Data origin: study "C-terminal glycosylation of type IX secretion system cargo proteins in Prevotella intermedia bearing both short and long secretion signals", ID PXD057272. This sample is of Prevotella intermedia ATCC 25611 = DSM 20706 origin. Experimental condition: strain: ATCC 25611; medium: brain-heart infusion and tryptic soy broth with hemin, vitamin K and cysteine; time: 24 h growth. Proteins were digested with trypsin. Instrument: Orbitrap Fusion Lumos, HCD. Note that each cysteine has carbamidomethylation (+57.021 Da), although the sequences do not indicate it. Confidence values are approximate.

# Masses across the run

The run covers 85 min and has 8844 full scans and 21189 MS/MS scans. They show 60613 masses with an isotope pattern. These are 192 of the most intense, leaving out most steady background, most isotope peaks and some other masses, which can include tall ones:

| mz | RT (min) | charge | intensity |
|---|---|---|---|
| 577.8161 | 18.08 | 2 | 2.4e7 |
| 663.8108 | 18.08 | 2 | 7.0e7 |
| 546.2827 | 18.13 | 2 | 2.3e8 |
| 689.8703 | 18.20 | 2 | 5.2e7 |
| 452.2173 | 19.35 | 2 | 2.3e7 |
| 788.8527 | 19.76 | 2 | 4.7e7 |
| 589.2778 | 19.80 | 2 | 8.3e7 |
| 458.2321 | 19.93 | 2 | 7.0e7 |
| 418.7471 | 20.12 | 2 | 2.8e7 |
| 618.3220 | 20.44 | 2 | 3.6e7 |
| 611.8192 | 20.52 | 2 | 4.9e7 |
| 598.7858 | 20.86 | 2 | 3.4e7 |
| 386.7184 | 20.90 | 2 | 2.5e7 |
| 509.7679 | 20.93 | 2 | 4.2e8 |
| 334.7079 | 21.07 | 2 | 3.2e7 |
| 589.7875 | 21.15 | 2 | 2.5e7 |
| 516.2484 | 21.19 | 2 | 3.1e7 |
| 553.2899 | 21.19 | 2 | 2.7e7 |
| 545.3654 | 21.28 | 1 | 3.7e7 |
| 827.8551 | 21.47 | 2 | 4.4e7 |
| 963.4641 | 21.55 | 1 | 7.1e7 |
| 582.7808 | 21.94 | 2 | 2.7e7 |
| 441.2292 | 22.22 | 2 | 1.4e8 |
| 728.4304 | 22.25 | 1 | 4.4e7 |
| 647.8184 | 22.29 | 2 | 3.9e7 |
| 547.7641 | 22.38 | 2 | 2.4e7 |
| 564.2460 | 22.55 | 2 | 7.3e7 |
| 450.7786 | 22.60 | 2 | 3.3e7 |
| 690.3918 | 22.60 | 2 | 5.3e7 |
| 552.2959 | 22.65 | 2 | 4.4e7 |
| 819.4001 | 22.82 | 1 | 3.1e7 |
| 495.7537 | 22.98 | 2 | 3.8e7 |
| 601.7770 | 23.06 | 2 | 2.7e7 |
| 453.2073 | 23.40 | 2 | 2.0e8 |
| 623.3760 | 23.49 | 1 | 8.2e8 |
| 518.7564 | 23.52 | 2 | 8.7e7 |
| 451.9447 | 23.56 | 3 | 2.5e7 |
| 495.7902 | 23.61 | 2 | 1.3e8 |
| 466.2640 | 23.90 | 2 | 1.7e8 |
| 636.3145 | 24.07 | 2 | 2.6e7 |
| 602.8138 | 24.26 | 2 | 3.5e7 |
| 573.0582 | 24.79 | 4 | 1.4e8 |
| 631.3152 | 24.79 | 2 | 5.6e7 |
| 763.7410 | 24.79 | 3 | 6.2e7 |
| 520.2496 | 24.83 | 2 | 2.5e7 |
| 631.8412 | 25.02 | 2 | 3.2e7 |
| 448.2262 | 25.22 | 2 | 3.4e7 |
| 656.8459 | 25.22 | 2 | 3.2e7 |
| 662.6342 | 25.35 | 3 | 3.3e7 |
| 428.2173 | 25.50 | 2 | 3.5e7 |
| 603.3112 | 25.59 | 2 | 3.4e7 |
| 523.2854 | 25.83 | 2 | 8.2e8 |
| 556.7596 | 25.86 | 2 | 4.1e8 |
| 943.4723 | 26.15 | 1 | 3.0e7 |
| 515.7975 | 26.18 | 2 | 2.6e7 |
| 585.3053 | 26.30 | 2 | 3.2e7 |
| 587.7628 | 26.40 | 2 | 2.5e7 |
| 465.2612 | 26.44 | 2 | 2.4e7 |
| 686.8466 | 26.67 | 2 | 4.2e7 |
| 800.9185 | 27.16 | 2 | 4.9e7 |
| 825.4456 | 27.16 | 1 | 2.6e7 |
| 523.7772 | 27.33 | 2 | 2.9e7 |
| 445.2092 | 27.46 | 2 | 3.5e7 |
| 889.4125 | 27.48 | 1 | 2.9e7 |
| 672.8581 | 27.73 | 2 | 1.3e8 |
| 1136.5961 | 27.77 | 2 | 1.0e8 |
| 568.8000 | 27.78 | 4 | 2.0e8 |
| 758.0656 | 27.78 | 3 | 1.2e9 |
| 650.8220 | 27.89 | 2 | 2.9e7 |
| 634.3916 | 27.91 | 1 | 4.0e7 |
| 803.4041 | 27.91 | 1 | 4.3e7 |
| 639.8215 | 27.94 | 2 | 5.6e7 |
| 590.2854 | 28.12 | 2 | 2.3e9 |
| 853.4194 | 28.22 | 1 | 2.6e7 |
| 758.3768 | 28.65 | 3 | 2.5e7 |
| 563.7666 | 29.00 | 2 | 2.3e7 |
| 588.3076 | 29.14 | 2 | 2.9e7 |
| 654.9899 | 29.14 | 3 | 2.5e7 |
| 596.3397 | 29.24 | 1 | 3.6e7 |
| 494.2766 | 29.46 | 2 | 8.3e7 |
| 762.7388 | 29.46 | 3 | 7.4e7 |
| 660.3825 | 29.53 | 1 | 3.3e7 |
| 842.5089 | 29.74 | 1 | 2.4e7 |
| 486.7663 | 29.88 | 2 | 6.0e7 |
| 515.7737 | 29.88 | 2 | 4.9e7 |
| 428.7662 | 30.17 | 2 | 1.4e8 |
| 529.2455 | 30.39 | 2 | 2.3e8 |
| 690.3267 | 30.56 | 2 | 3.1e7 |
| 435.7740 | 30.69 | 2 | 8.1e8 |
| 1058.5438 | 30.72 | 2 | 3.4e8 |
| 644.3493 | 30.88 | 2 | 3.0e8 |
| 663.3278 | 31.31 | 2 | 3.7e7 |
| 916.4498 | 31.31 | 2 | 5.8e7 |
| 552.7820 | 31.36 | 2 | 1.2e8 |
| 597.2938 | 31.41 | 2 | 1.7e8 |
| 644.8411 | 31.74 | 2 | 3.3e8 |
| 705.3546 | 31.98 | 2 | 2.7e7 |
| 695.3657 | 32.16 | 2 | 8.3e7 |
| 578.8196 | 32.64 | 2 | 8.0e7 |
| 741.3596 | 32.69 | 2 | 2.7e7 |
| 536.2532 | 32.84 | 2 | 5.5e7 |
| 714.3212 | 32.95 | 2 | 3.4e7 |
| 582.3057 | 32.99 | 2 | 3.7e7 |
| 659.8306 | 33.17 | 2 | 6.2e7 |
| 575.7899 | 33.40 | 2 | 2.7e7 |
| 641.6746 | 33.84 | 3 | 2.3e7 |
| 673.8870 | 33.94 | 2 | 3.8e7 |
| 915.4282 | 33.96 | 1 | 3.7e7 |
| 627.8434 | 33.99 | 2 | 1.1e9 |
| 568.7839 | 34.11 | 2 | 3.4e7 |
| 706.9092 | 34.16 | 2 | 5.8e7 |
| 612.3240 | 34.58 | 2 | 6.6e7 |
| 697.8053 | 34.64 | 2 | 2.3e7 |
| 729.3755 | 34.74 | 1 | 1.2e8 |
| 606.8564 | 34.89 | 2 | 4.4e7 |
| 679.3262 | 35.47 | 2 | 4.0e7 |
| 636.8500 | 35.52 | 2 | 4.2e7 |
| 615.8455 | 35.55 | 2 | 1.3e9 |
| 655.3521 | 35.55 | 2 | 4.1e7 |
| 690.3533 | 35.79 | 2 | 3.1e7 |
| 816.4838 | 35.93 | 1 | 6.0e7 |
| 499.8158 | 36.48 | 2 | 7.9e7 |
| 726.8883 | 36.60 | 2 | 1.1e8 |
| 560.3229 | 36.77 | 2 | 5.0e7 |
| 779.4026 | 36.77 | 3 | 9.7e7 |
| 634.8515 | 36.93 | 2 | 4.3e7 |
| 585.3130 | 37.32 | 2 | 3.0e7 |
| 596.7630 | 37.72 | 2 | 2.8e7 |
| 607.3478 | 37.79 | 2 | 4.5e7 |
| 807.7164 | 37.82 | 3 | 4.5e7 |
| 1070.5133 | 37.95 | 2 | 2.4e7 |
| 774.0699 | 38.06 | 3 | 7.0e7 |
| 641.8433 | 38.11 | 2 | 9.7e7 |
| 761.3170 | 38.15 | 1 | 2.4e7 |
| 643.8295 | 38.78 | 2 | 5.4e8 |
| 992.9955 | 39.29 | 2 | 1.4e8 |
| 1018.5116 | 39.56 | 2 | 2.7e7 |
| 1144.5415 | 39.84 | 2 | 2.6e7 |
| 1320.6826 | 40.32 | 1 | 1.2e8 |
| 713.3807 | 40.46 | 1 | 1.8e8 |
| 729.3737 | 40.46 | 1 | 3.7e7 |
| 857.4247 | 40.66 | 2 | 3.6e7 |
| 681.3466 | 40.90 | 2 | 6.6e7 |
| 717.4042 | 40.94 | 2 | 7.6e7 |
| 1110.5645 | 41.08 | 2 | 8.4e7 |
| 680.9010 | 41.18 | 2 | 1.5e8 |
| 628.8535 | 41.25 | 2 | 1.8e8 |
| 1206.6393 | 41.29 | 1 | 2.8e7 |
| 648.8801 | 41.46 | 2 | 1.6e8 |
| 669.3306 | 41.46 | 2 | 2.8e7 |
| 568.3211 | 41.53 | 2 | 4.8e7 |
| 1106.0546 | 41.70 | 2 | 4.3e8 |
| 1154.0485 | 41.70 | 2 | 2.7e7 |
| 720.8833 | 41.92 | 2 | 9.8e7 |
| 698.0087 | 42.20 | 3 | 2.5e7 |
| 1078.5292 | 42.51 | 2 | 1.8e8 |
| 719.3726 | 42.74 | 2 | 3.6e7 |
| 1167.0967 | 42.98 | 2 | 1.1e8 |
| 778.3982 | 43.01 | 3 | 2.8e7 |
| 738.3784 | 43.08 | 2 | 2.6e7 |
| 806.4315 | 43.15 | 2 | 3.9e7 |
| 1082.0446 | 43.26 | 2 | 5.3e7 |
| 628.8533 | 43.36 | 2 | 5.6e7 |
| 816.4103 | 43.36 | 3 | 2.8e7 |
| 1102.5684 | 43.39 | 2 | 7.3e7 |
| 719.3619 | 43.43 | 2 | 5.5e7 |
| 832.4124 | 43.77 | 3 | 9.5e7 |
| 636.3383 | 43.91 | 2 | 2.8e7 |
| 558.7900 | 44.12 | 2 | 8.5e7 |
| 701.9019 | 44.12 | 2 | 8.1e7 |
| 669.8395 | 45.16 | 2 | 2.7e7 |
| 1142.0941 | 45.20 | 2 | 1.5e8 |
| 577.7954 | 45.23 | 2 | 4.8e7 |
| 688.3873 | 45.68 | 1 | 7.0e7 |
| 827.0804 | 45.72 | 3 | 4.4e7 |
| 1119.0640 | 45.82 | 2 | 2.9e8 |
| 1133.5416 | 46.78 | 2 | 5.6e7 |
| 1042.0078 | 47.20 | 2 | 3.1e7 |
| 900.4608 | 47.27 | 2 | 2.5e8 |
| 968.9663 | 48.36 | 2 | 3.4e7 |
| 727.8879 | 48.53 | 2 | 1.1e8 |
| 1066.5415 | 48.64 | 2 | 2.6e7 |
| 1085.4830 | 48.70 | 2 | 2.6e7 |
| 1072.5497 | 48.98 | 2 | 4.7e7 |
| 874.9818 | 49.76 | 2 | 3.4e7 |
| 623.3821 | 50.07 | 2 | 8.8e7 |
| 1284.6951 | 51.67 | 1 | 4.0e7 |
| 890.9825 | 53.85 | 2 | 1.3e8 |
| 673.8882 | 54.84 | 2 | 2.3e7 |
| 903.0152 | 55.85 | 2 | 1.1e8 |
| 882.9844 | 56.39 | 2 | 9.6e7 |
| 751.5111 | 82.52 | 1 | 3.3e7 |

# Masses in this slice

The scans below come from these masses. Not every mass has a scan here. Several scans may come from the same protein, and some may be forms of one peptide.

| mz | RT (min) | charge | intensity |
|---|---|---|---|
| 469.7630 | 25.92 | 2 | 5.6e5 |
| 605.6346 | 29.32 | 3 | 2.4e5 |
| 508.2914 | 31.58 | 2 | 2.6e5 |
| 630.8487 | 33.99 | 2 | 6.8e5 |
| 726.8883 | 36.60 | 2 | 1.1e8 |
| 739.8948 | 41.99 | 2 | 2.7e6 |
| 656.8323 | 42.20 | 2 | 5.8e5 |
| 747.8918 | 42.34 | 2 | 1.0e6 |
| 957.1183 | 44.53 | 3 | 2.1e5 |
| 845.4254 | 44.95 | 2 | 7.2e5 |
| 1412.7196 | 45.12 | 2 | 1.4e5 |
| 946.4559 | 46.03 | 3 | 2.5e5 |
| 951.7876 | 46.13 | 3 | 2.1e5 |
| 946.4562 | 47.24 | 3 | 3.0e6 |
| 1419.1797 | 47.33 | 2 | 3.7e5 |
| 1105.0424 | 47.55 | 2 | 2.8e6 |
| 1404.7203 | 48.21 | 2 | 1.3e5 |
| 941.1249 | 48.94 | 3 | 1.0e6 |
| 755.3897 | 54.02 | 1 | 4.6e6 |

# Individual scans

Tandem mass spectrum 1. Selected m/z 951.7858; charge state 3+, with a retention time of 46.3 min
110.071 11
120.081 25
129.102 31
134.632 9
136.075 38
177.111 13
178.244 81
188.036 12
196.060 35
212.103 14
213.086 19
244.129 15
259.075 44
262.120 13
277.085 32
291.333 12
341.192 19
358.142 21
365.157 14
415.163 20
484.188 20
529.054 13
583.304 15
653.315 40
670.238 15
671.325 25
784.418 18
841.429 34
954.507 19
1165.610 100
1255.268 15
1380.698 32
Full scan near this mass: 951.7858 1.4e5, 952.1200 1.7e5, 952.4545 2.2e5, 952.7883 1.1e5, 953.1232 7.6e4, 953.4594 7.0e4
Annotation: 110.071 imm H, 120.081 imm F, 129.102 y1-H2O, 136.075 imm Y, 212.103 PN internal, 213.086 b2-CH4SO, 244.129 VGS internal, 259.075 b2-H2O, 277.085 b2, 341.192 y3, 358.142 b3-H2O, 415.163 b4-H2O, 583.304 y10++, 671.325 y5, 841.429 y7, 954.507 y8, 1165.610 y10, 1380.698 y12
Peptide call: EM(+15.99)VGSVEQYSLSFSQPNLGIW(+15.99)QHGK (prob. 0.40)

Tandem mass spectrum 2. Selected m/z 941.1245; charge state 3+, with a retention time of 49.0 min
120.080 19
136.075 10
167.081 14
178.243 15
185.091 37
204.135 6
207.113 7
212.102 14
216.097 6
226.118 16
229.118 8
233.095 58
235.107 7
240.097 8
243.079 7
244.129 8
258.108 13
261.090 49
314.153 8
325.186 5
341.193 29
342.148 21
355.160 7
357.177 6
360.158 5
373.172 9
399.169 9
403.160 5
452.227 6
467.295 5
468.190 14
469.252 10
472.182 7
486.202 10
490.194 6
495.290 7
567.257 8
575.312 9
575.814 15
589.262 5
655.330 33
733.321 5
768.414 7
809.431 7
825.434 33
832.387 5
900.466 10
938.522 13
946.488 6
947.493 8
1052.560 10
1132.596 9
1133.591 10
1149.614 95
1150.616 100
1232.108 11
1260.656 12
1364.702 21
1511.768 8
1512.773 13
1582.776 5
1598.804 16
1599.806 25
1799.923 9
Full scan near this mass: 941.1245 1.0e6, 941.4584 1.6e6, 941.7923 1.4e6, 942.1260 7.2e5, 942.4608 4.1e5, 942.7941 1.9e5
Annotation: 120.080 imm F, 136.075 imm Y, 204.135 y2, 207.113 SF-CO internal, 212.102 PN internal, 216.097 SQ internal, 226.118 QP internal, 229.118 VE internal, 233.095 a2, 235.107 SF internal, 240.097 EQ-H2O internal, 243.079 b2-H2O, 244.129 VGS internal, 258.108 EQ internal, 261.090 b2, 325.186 PNL internal, 341.193 y3, 342.148 b3-H2O, 357.177 VEQ internal, 360.158 b3, 373.172 GSVE internal, 399.169 b4-H2O, 452.227 y4-NH3, 469.252 y4, 486.202 b5-H2O, 495.290 PNLGI internal, 575.312 y10++, 655.330 y5, 768.414 y6, 825.434 y7, 938.522 y8, 1052.560 y9, 1132.596 y10-NH3, 1133.591 y10-NH3 isotope, 1149.614 y10, 1150.616 y10 isotope, 1260.656 y11-NH3, 1364.702 y12, 1511.768 y13, 1512.773 y13 isotope, 1598.804 y14, 1599.806 y14 isotope
Peptide call: EMVGSVEQYSLSFSQPNLGIWQHGK (prob. 0.99)

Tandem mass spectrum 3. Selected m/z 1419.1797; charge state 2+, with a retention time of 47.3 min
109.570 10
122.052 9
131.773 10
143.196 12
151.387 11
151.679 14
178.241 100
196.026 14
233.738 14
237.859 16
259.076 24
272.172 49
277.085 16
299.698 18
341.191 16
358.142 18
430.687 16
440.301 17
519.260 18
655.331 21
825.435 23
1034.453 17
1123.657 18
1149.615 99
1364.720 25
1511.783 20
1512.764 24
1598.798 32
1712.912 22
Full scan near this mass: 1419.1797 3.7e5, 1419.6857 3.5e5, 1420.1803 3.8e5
Relative to scan 2, this peptide measures about 15.99 Da heavier. The peaks in common include scan 2's y3, y5, y7, y10, y12, y13 and y14. Shifted by that mass: scan 2's b2 to 277.085.
Annotation: 259.076 b2-H2O, 277.085 b2, 341.191 y3, 358.142 b3-H2O, 655.331 y5, 825.435 y7, 1149.615 y10, 1364.720 y12, 1511.783 y13, 1598.798 y14
Peptide call: EM(+15.99)VGSVEQYSLSFSQPNLGIWQHGK (prob. 0.90)

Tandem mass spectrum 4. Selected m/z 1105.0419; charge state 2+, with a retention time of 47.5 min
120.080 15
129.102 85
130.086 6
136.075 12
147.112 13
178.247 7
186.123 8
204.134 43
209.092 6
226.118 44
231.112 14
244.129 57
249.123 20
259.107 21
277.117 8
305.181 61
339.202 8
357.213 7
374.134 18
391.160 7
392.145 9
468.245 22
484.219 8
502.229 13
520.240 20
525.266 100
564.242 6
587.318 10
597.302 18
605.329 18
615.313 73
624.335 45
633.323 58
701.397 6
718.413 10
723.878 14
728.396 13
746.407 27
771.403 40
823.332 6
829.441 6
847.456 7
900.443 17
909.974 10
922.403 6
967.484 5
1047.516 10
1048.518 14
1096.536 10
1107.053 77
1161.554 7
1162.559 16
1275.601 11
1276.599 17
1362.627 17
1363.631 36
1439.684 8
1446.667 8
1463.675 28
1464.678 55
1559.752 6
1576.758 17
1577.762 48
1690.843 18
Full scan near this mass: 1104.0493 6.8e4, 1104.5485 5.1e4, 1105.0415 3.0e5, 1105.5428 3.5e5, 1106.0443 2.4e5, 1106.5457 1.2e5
Annotation: 120.080 imm F, 129.102 y1-H2O, 130.086 y1-NH3, 136.075 imm Y, 147.112 y1, 186.123 y2-H2O, 204.134 y2, 244.129 DK internal, 249.123 a2, 259.107 b2-H2O, 277.117 b2, 305.181 y3, 357.213 DKL internal, 374.134 b3-H2O, 391.160 NFE internal, 392.145 b3, 468.245 y4, 502.229 b4-H2O, 520.240 b4, 525.266 y5, 605.329 a5, 615.313 b5-H2O, 624.335 y6, 633.323 b5, 718.413 a6, 728.396 b6-H2O, 746.407 b6, 771.403 y7, 829.441 b7-H2O, 847.456 b7, 900.443 y8, 1047.516 y9, 1096.536 prec-NH3++, 1161.554 y10, 1275.601 y11, 1362.627 y12, 1463.675 y13, 1576.758 y14
Peptide call: EFDKLLTSNNFEFVGYTGK (prob. 0.99)

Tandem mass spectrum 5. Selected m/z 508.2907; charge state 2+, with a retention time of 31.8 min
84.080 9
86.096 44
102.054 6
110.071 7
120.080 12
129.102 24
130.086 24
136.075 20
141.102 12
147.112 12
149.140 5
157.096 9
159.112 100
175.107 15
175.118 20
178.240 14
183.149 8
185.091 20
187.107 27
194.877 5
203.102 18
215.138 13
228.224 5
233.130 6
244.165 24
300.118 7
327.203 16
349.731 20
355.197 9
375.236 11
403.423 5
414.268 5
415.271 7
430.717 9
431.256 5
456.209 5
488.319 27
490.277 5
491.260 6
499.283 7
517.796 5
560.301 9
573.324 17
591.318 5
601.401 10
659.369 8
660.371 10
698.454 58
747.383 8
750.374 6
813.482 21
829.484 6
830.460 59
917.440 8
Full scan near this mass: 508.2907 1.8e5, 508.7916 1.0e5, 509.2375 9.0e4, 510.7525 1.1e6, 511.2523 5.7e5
Annotation: 86.096 imm L/I, 175.107 a2, 175.118 y1, 185.091 b2-H2O, 203.102 b2, 300.118 b3-H2O, 349.731 y6++, 375.236 y3, 488.319 y4, 499.283 prec-H2O++, 601.401 y5, 698.454 y6, 813.482 y7
Peptide call: TTDPILVTR (prob. 0.99)

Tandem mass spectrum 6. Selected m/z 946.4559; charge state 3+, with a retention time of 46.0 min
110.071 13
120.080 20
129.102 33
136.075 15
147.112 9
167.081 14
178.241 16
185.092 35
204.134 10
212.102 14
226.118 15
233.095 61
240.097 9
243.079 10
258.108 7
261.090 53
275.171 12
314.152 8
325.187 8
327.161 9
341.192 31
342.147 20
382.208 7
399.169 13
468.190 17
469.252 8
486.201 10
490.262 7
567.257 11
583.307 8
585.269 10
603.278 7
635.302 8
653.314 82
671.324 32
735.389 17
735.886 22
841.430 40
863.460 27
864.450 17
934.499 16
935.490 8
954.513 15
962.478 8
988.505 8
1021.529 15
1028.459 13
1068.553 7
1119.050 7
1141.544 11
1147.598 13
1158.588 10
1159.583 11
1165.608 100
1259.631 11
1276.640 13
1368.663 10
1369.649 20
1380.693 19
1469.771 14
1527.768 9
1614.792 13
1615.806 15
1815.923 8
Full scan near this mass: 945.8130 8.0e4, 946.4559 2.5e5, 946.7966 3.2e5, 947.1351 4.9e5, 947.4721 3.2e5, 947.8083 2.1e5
Against scan 2, this peptide measures about 15.99 Da heavier. Shared peaks include scan 2's b2, y2, y3 and y4. Shifted by that mass: scan 2's y5 to 671.324, y7 to 841.430, y8 to 954.513, y9 to 1068.553, y10 to 1165.608.
Annotation: 110.071 imm H, 120.080 imm F, 129.102 y1-H2O, 136.075 imm Y, 147.112 y1, 204.134 y2, 212.102 PN internal, 226.118 QP internal, 233.095 a2, 240.097 EQ-H2O internal, 243.079 b2-H2O, 258.108 EQ internal, 261.090 b2, 325.187 PNL internal, 341.192 y3, 342.147 b3-H2O, 382.208 PNLG internal, 399.169 b4-H2O, 469.252 y4, 486.201 b5-H2O, 583.307 y10++, 585.269 b6-H2O, 603.278 b6, 671.324 y5, 841.430 y7, 864.450 y15++, 954.513 y8, 1068.553 y9, 1165.608 y10, 1276.640 y11-NH3, 1380.693 y12, 1527.768 y13, 1614.792 y14, 1615.806 y14 isotope
Peptide call: EMVGSVEQYSLSFSQPNLGIW(+15.99)QHGK (prob. 0.75)

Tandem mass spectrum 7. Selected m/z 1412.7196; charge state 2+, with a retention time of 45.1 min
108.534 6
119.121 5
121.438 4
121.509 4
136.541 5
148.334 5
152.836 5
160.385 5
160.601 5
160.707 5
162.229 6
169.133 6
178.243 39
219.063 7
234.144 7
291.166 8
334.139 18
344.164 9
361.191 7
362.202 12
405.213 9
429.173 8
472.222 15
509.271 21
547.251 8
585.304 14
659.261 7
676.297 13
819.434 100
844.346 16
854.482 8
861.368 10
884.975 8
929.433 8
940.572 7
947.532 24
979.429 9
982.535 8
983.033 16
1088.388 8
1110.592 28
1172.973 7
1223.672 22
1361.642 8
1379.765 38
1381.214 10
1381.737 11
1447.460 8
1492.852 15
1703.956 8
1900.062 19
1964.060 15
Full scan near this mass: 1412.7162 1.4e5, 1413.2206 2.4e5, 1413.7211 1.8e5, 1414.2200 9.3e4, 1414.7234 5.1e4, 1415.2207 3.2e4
Annotation: 234.144 y2, 291.166 y3, 334.139 b3, 344.164 PVM(+15.99) internal, 362.202 y4, 429.173 NEGQ internal, 472.222 QPVM(+15.99) internal, 509.271 y5, 547.251 b5, 585.304 PVM(+15.99)QI internal, 659.261 b6-NH3, 676.297 b6, 819.434 y8, 844.346 b8-NH3, 861.368 b8, 947.532 y9, 982.535 y18++, 983.033 y18++ isotope, 1110.592 y10, 1223.672 y11, 1379.765 y13, 1492.852 y14, 1703.956 y16-CH4SO, 1900.062 y18-CH4SO, 1964.060 y18
Peptide call: FADVNEGQPVM(+15.99)QIGVLYKPNVFAGSK (prob. 0.99)

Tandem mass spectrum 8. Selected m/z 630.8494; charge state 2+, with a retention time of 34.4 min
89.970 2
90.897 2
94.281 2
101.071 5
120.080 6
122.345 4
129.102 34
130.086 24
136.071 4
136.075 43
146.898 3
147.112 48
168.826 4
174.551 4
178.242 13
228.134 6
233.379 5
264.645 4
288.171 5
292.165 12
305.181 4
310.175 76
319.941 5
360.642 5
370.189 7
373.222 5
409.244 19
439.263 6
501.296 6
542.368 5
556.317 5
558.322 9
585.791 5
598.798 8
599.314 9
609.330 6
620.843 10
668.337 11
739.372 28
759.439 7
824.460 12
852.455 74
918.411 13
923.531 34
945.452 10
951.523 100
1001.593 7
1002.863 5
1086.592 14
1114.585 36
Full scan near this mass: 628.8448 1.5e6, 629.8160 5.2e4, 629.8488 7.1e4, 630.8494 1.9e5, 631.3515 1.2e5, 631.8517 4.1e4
Annotation: 129.102 y1-H2O, 130.086 y1-NH3, 136.075 imm Y, 147.112 y1, 292.165 y2-H2O, 310.175 y2, 370.189 b6++, 409.244 y3, 668.337 b5, 739.372 b6, 824.460 a7, 852.455 b7, 923.531 a8, 951.523 b8, 1086.592 a9, 1114.585 b9
Peptide call: (+26.02)-NREIEAIVYK (prob. 0.40)

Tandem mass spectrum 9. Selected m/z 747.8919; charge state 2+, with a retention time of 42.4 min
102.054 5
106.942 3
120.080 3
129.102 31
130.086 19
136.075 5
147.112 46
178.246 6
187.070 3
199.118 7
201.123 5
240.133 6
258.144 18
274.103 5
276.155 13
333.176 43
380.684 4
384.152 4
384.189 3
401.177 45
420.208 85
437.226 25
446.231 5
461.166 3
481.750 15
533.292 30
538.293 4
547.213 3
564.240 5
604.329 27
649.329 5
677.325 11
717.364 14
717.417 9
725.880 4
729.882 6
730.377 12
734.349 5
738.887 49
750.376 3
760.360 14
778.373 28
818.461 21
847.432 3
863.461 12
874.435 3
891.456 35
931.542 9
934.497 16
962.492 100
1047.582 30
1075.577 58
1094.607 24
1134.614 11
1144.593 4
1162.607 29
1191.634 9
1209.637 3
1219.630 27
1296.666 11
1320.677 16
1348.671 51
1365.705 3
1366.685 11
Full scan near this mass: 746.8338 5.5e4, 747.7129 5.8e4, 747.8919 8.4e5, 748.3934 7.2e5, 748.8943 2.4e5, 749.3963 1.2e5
Annotation: 102.054 imm E, 129.102 y1-H2O, 130.086 y1-NH3, 136.075 imm Y, 147.112 y1, 187.070 GE internal, 199.118 b1, 201.123 IS internal, 258.144 y2-H2O, 274.103 SGE internal, 276.155 y2, 333.176 y3, 380.684 b6-H2O++, 384.152 b3-NH3, 401.177 b3, 420.208 y4, 437.226 b7-H2O++, 446.231 b7++, 481.750 b8++, 533.292 y5, 538.293 b9++, 547.213 b4-NH3, 564.240 b4, 604.329 y6, 649.329 a5, 677.325 b5, 717.417 y7, 738.887 prec-H2O++, 750.376 a6, 760.360 b6-H2O, 778.373 b6, 818.461 y8, 863.461 a7, 874.435 b7-NH3, 891.456 b7, 931.542 y9, 934.497 a8, 962.492 b8, 1047.582 a9, 1075.577 b9, 1094.607 y10, 1134.614 a10, 1144.593 b10-H2O, 1162.607 b10, 1191.634 y11-H2O, 1209.637 y11, 1219.630 b11, 1296.666 y12, 1320.677 a12, 1348.671 b12
Peptide call: (+42.01)-RSDYLTLAISGEK (prob. 0.85)

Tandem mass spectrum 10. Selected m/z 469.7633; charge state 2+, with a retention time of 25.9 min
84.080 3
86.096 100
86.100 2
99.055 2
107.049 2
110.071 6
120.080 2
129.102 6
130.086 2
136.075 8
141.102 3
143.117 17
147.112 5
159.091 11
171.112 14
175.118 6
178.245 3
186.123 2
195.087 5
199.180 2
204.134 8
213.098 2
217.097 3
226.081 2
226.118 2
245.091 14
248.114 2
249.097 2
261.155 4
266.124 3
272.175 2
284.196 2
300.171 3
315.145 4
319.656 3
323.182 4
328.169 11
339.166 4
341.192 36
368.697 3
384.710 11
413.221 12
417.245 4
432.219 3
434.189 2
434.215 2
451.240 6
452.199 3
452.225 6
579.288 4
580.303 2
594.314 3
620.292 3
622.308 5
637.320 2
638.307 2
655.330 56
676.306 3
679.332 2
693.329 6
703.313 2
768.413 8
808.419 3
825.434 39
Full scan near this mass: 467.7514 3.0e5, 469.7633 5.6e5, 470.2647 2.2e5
Against scan 2, this peptide measures about 1882.84 Da lighter. Shared peaks include scan 2's y2, y3, y5, y6 and y7.
Annotation: 84.080 imm K-NH3, 86.096 imm L/I, 110.071 imm H, 129.102 y1-H2O, 130.086 y1-NH3, 143.117 a2, 147.112 y1, 159.091 imm W, 171.112 b2, 186.123 y2-H2O, 195.087 HG internal, 204.134 y2, 266.124 QH internal, 272.175 IW-CO internal, 284.196 b3, 300.171 IW internal, 315.145 WQ internal, 319.656 y5-NH3++, 323.182 y3-H2O, 328.169 y5++, 341.192 y3, 384.710 y6++, 413.221 y7++, 451.240 y4-H2O, 452.225 y4-NH3, 638.307 y5-NH3, 655.330 y5, 768.413 y6, 825.434 y7
Peptide call: LGIWQHGK (prob. 0.99)

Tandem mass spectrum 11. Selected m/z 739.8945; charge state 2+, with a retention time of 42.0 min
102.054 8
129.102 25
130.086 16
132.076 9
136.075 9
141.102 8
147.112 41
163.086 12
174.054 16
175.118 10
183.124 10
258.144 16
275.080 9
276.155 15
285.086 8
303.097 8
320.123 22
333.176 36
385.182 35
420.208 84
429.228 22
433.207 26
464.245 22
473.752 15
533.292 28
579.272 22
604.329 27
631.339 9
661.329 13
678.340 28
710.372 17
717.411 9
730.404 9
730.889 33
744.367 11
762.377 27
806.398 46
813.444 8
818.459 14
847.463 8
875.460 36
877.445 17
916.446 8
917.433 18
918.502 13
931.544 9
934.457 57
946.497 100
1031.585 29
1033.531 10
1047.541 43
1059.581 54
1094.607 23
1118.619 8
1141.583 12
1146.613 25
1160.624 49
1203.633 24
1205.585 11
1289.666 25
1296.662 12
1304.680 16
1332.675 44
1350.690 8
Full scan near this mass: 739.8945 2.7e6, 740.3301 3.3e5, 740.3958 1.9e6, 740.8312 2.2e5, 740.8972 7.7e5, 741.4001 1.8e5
Relative to scan 9, this peptide measures about 15.99 Da lighter. The peaks in common include scan 9's y4, y5, y6, y7, y8, y9, y10 and y12. Shifted by that mass: scan 9's b1 to 183.124, b3 to 385.182, b5 to 661.329, b6 to 762.377, b7 to 875.460.
Annotation: 102.054 imm E, 129.102 y1-H2O, 130.086 y1-NH3, 136.075 imm Y, 147.112 y1, 183.124 b1, 258.144 y2-H2O, 276.155 y2, 333.176 y3, 385.182 b3, 420.208 y4, 429.228 b7-H2O++, 473.752 b8++, 533.292 y5, 604.329 y6, 661.329 b5, 717.411 y7, 730.889 prec-H2O++, 744.367 b6-H2O, 762.377 b6, 818.459 y8, 847.463 a7, 875.460 b7, 918.502 a8, 931.544 y9, 946.497 b8, 1031.585 a9, 1059.581 b9, 1094.607 y10, 1118.619 a10, 1146.613 b10, 1203.633 b11, 1296.662 y12, 1304.680 a12, 1332.675 b12
Peptide call: (+26.02)-RSDYLTLAISGEK (prob. 0.85)

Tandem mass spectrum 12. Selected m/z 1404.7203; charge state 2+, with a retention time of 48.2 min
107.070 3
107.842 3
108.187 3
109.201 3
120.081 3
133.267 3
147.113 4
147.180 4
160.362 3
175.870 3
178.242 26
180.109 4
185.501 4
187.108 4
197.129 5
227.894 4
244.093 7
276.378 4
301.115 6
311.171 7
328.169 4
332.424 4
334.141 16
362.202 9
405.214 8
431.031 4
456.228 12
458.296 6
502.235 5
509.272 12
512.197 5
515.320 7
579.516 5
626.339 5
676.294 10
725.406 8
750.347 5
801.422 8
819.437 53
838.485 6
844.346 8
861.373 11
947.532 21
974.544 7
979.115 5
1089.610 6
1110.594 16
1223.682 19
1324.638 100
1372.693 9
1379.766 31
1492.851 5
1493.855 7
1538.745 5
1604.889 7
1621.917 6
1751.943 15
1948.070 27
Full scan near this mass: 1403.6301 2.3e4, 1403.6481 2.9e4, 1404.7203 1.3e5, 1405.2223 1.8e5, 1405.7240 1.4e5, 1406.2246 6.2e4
Compared with scan 7, this peptide measures about 16.00 Da lighter. Shared peaks include scan 7's y4, y5, y8, y9, y10, y11, y13 and y14. Shifted by that mass, divided by the ion's charge: scan 7's y18 to 1948.070, y18++ to 974.544.
Annotation: 120.081 imm F, 147.113 y1, 197.129 PV internal, 244.093 NE internal, 301.115 NEG internal, 311.171 PNV internal, 328.169 PVM internal, 334.141 b3, 362.202 y4, 456.228 QPVM internal, 509.272 y5, 676.294 b6, 801.422 y8-H2O, 819.437 y8, 844.346 b8-NH3, 861.373 b8, 947.532 y9, 974.544 y18++, 1110.594 y10, 1223.682 y11, 1379.766 y13, 1492.851 y14, 1493.855 y14 isotope, 1751.943 y16, 1948.070 y18
Peptide call: FADVNEGQPVMQIGVLYKPNVFAGSK (prob. 0.99)

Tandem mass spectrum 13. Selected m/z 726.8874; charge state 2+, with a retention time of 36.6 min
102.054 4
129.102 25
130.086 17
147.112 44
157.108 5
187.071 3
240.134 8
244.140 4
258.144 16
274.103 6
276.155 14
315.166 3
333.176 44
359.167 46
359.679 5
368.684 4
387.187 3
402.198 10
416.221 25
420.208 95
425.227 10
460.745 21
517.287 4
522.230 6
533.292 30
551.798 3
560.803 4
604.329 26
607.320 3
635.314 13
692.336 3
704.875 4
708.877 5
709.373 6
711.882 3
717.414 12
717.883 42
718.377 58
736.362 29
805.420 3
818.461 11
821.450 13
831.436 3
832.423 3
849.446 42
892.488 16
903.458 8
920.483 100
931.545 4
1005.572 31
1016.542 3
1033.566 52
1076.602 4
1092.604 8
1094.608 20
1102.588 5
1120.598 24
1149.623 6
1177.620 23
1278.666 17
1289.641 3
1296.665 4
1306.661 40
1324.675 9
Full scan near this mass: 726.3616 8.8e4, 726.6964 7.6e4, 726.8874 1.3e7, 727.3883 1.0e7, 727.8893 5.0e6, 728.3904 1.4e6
Relative to scan 11, this peptide measures about 26.01 Da lighter. Shared peaks include scan 11's y4, y5, y6, y7, y8, y9, y10 and y12. Shifted by that mass: scan 11's b3 to 359.167, b5 to 635.314, b6 to 736.362, b7 to 849.446, b8 to 920.483.
Annotation: 102.054 imm E, 129.102 y1-H2O, 130.086 y1-NH3, 147.112 y1, 187.071 GE internal, 244.140 b2, 258.144 y2-H2O, 274.103 SGE internal, 276.155 y2, 315.166 y3-H2O, 333.176 y3, 359.167 b3, 359.679 b6-H2O++, 368.684 b6++, 387.187 ISGE internal, 402.198 y4-H2O, 416.221 b7-H2O++, 420.208 y4, 425.227 b7++, 460.745 b8++, 517.287 b9++, 522.230 b4, 533.292 y5, 551.798 b10-H2O++, 560.803 b10++, 604.329 y6, 607.320 a5, 635.314 b5, 717.414 y7, 717.883 prec-H2O++, 718.377 prec-NH3++, 736.362 b6, 818.461 y8, 821.450 a7, 831.436 b7-H2O, 832.423 b7-NH3, 849.446 b7, 892.488 a8, 903.458 b8-NH3, 920.483 b8, 931.545 y9, 1005.572 a9, 1016.542 b9-NH3, 1033.566 b9, 1076.602 y10-H2O, 1092.604 a10, 1094.608 y10, 1102.588 b10-H2O, 1120.598 b10, 1149.623 a11, 1177.620 b11, 1278.666 y12-H2O, 1289.641 b12-NH3, 1296.665 y12, 1306.661 b12
Peptide call: RSDYLTLAISGEK (prob. 0.99)

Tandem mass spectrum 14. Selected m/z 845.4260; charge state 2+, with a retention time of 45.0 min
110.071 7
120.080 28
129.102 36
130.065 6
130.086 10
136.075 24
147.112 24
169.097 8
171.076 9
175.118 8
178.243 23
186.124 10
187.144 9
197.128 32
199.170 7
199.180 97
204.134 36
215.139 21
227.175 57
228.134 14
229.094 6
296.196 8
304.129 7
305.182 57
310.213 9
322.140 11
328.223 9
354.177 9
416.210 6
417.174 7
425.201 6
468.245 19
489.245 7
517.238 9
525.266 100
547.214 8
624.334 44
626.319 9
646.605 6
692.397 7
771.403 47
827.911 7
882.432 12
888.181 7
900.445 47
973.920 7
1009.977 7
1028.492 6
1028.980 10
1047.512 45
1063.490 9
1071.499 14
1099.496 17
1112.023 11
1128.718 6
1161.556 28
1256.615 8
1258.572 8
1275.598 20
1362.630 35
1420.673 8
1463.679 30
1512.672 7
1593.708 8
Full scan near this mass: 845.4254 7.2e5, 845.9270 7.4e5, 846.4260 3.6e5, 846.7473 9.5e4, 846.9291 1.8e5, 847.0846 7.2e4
Against scan 4, the neutral mass is about 519.23 Da lighter. Shared peaks include scan 4's y6, y7, y8, y9, y10, y11, y12 and y13. Shifted by that mass: that scan's b6 to 227.175 (b2 here), b7 to 328.223 (b3 here).
Annotation: 120.080 imm F, 129.102 y1-H2O, 130.086 y1-NH3, 136.075 imm Y, 147.112 y1, 186.124 y2-H2O, 187.144 LT-CO internal, 197.128 LT-H2O internal, 199.180 a2, 204.134 y2, 215.139 LT internal, 227.175 b2, 229.094 NN internal, 304.129 GYT-H2O internal, 305.182 y3, 310.213 b3-H2O, 322.140 GYT internal, 328.223 b3, 417.174 TSNN internal, 468.245 y4, 525.266 y5, 624.334 y6, 626.319 b6-NH3, 771.403 y7, 882.432 y8-H2O, 900.445 y8, 1047.512 y9, 1161.556 y10, 1258.572 y11-NH3, 1275.598 y11, 1362.630 y12, 1463.679 y13
Peptide call: LLTSNNFEFVGYTGK (prob. 0.99)

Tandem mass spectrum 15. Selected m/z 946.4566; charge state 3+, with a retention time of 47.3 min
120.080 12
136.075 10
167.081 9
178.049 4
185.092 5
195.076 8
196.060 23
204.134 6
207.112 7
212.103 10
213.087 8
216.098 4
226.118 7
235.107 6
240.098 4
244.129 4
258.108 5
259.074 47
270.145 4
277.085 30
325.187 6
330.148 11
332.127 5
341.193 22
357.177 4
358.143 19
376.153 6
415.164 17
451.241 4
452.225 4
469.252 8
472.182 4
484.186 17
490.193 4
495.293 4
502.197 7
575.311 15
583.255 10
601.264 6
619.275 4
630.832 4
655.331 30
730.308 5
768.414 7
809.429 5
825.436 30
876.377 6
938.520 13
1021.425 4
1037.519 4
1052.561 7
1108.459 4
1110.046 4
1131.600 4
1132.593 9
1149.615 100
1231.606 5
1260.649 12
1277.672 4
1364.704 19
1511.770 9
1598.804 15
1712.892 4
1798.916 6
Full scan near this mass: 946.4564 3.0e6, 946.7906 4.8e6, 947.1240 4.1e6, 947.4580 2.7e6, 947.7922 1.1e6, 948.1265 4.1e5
The same neutral mass as scan 3, at another charge and at about the same time. The peaks in common include scan 3's b2, y3, y5, y7, y10, y12, y13 and y14.
Annotation: 120.080 imm F, 136.075 imm Y, 204.134 y2, 207.112 SF-CO internal, 212.103 PN internal, 213.087 b2-CH4SO, 216.098 SQ internal, 226.118 QP internal, 235.107 SF internal, 240.098 EQ-H2O internal, 244.129 VGS internal, 258.108 EQ internal, 259.074 b2-H2O, 277.085 b2, 325.187 PNL internal, 341.193 y3, 357.177 VEQ internal, 358.143 b3-H2O, 376.153 b3, 415.164 b4-H2O, 451.241 y4-H2O, 452.225 y4-NH3, 469.252 y4, 495.293 PNLGI internal, 502.197 b5-H2O, 575.311 y10++, 601.264 b6-H2O, 619.275 b6, 630.832 y11-NH3++, 655.331 y5, 730.308 b7-H2O, 768.414 y6, 825.436 y7, 876.377 b8, 938.520 y8, 1021.425 b9-H2O, 1052.561 y9, 1108.459 b10-H2O, 1110.046 y19++, 1132.593 y10-NH3, 1149.615 y10, 1231.606 y22++, 1260.649 y11-NH3, 1277.672 y11, 1364.704 y12, 1511.770 y13, 1598.804 y14, 1798.916 y16
Peptide call: EM(+15.99)VGSVEQYSLSFSQPNLGIWQHGK (prob. 0.99)

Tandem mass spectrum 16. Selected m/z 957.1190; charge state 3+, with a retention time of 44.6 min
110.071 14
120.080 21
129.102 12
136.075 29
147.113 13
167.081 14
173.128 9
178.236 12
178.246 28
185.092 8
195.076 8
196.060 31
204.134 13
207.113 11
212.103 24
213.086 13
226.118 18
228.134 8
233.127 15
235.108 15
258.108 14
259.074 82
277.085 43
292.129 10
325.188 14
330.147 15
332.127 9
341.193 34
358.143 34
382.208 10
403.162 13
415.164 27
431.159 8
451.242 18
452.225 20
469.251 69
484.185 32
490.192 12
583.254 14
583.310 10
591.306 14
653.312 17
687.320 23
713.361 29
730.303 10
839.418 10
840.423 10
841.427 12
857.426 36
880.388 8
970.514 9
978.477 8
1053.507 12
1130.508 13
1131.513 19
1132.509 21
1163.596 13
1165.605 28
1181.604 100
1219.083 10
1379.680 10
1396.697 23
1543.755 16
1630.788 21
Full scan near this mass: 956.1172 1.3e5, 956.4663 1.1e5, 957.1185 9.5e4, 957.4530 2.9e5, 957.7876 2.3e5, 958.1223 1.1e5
Against scan 15, the neutral mass is about 31.99 Da heavier. The peaks in common include that scan's b2, y2, y3 and y4. Shifted by that mass, divided by the ion's charge: scan 15's y5 to 687.320, y7 to 857.426, y8 to 970.514, y10 to 1181.604, y10++ to 591.306.
Annotation: 110.071 imm H, 120.080 imm F, 129.102 y1-H2O, 136.075 imm Y, 147.113 y1, 204.134 y2, 207.113 SF-CO internal, 212.103 PN internal, 213.086 b2-CH4SO, 226.118 QP internal, 228.134 NL internal, 235.108 SF internal, 258.108 EQ internal, 259.074 b2-H2O, 277.085 b2, 292.129 QY internal, 325.188 PNL internal, 341.193 y3, 358.143 b3-H2O, 382.208 PNLG internal, 415.164 b4-H2O, 451.242 y4-H2O, 452.225 y4-NH3, 469.251 y4, 591.306 y10++, 687.320 y5, 713.361 PNLGIW(+31.99) internal, 730.303 b7-H2O, 857.426 y7, 970.514 y8, 1181.604 y10, 1219.083 y21++, 1379.680 y12-NH3, 1396.697 y12, 1543.755 y13, 1630.788 y14
Peptide call: EM(+15.99)VGSVEQYSLSFSQPNLGIW(+31.99)QHGK (prob. 0.90)

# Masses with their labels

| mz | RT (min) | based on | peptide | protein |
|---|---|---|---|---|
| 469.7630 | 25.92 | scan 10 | LGIWQHGK | BACON domain-containing protein (A0A2M8MA05) |
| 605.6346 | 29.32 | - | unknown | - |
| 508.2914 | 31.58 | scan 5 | TTDPILVTR | BACON domain-containing protein (A0A2M8MA05) |
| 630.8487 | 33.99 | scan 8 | (+26.02)-NREIEAIVYK (only a guess) | BACON domain-containing protein (A0A2M8MA05), if the peptide is right |
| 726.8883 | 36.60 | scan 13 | RSDYLTLAISGEK | BACON domain-containing protein (A0A2M8MA05) |
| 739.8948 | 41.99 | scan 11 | (+26.02)-RSDYLTLAISGEK | BACON domain-containing protein (A0A2M8MA05) |
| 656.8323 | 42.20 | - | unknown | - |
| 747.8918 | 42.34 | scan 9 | (+42.01)-RSDYLTLAISGEK | BACON domain-containing protein (A0A2M8MA05) |
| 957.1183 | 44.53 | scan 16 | EM(+15.99)VGSVEQYSLSFSQPNLGIW(+31.99)QHGK | BACON domain-containing protein (A0A2M8MA05) |
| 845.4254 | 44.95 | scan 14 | LLTSNNFEFVGYTGK | BACON domain-containing protein (A0A2M8MA05) |
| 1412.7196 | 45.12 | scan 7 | FADVNEGQPVM(+15.99)QIGVLYKPNVFAGSK | BACON domain-containing protein (A0A2M8MA05) |
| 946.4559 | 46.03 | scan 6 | EMVGSVEQYSLSFSQPNLGIW(+15.99)QHGK (uncertain) | BACON domain-containing protein (A0A2M8MA05), if the peptide is right |
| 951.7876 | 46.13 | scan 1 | EM(+15.99)VGSVEQYSLSFSQPNLGIW(+15.99)QHGK (only a guess) | BACON domain-containing protein (A0A2M8MA05), if the peptide is right |
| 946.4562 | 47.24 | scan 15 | EM(+15.99)VGSVEQYSLSFSQPNLGIWQHGK | BACON domain-containing protein (A0A2M8MA05) |
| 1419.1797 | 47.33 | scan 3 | EM(+15.99)VGSVEQYSLSFSQPNLGIWQHGK | BACON domain-containing protein (A0A2M8MA05) |
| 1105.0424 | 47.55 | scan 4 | EFDKLLTSNNFEFVGYTGK | BACON domain-containing protein (A0A2M8MA05) |
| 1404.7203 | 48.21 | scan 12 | FADVNEGQPVMQIGVLYKPNVFAGSK | BACON domain-containing protein (A0A2M8MA05) |
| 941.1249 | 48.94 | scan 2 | EMVGSVEQYSLSFSQPNLGIWQHGK | BACON domain-containing protein (A0A2M8MA05) |
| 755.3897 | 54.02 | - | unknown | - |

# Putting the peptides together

- Scans 2, 3, 4, 5, 7, 9, 10, 11, 12, 13, 14, 15 and 16: 7 peptides of BACON domain-containing protein (CUB97_07325, A0A2M8MA05). These scans cover residues 378-386, 402-426, 433-451 and 458-496 of its 514 residues. Scans 1, 6 and 8 may belong here too.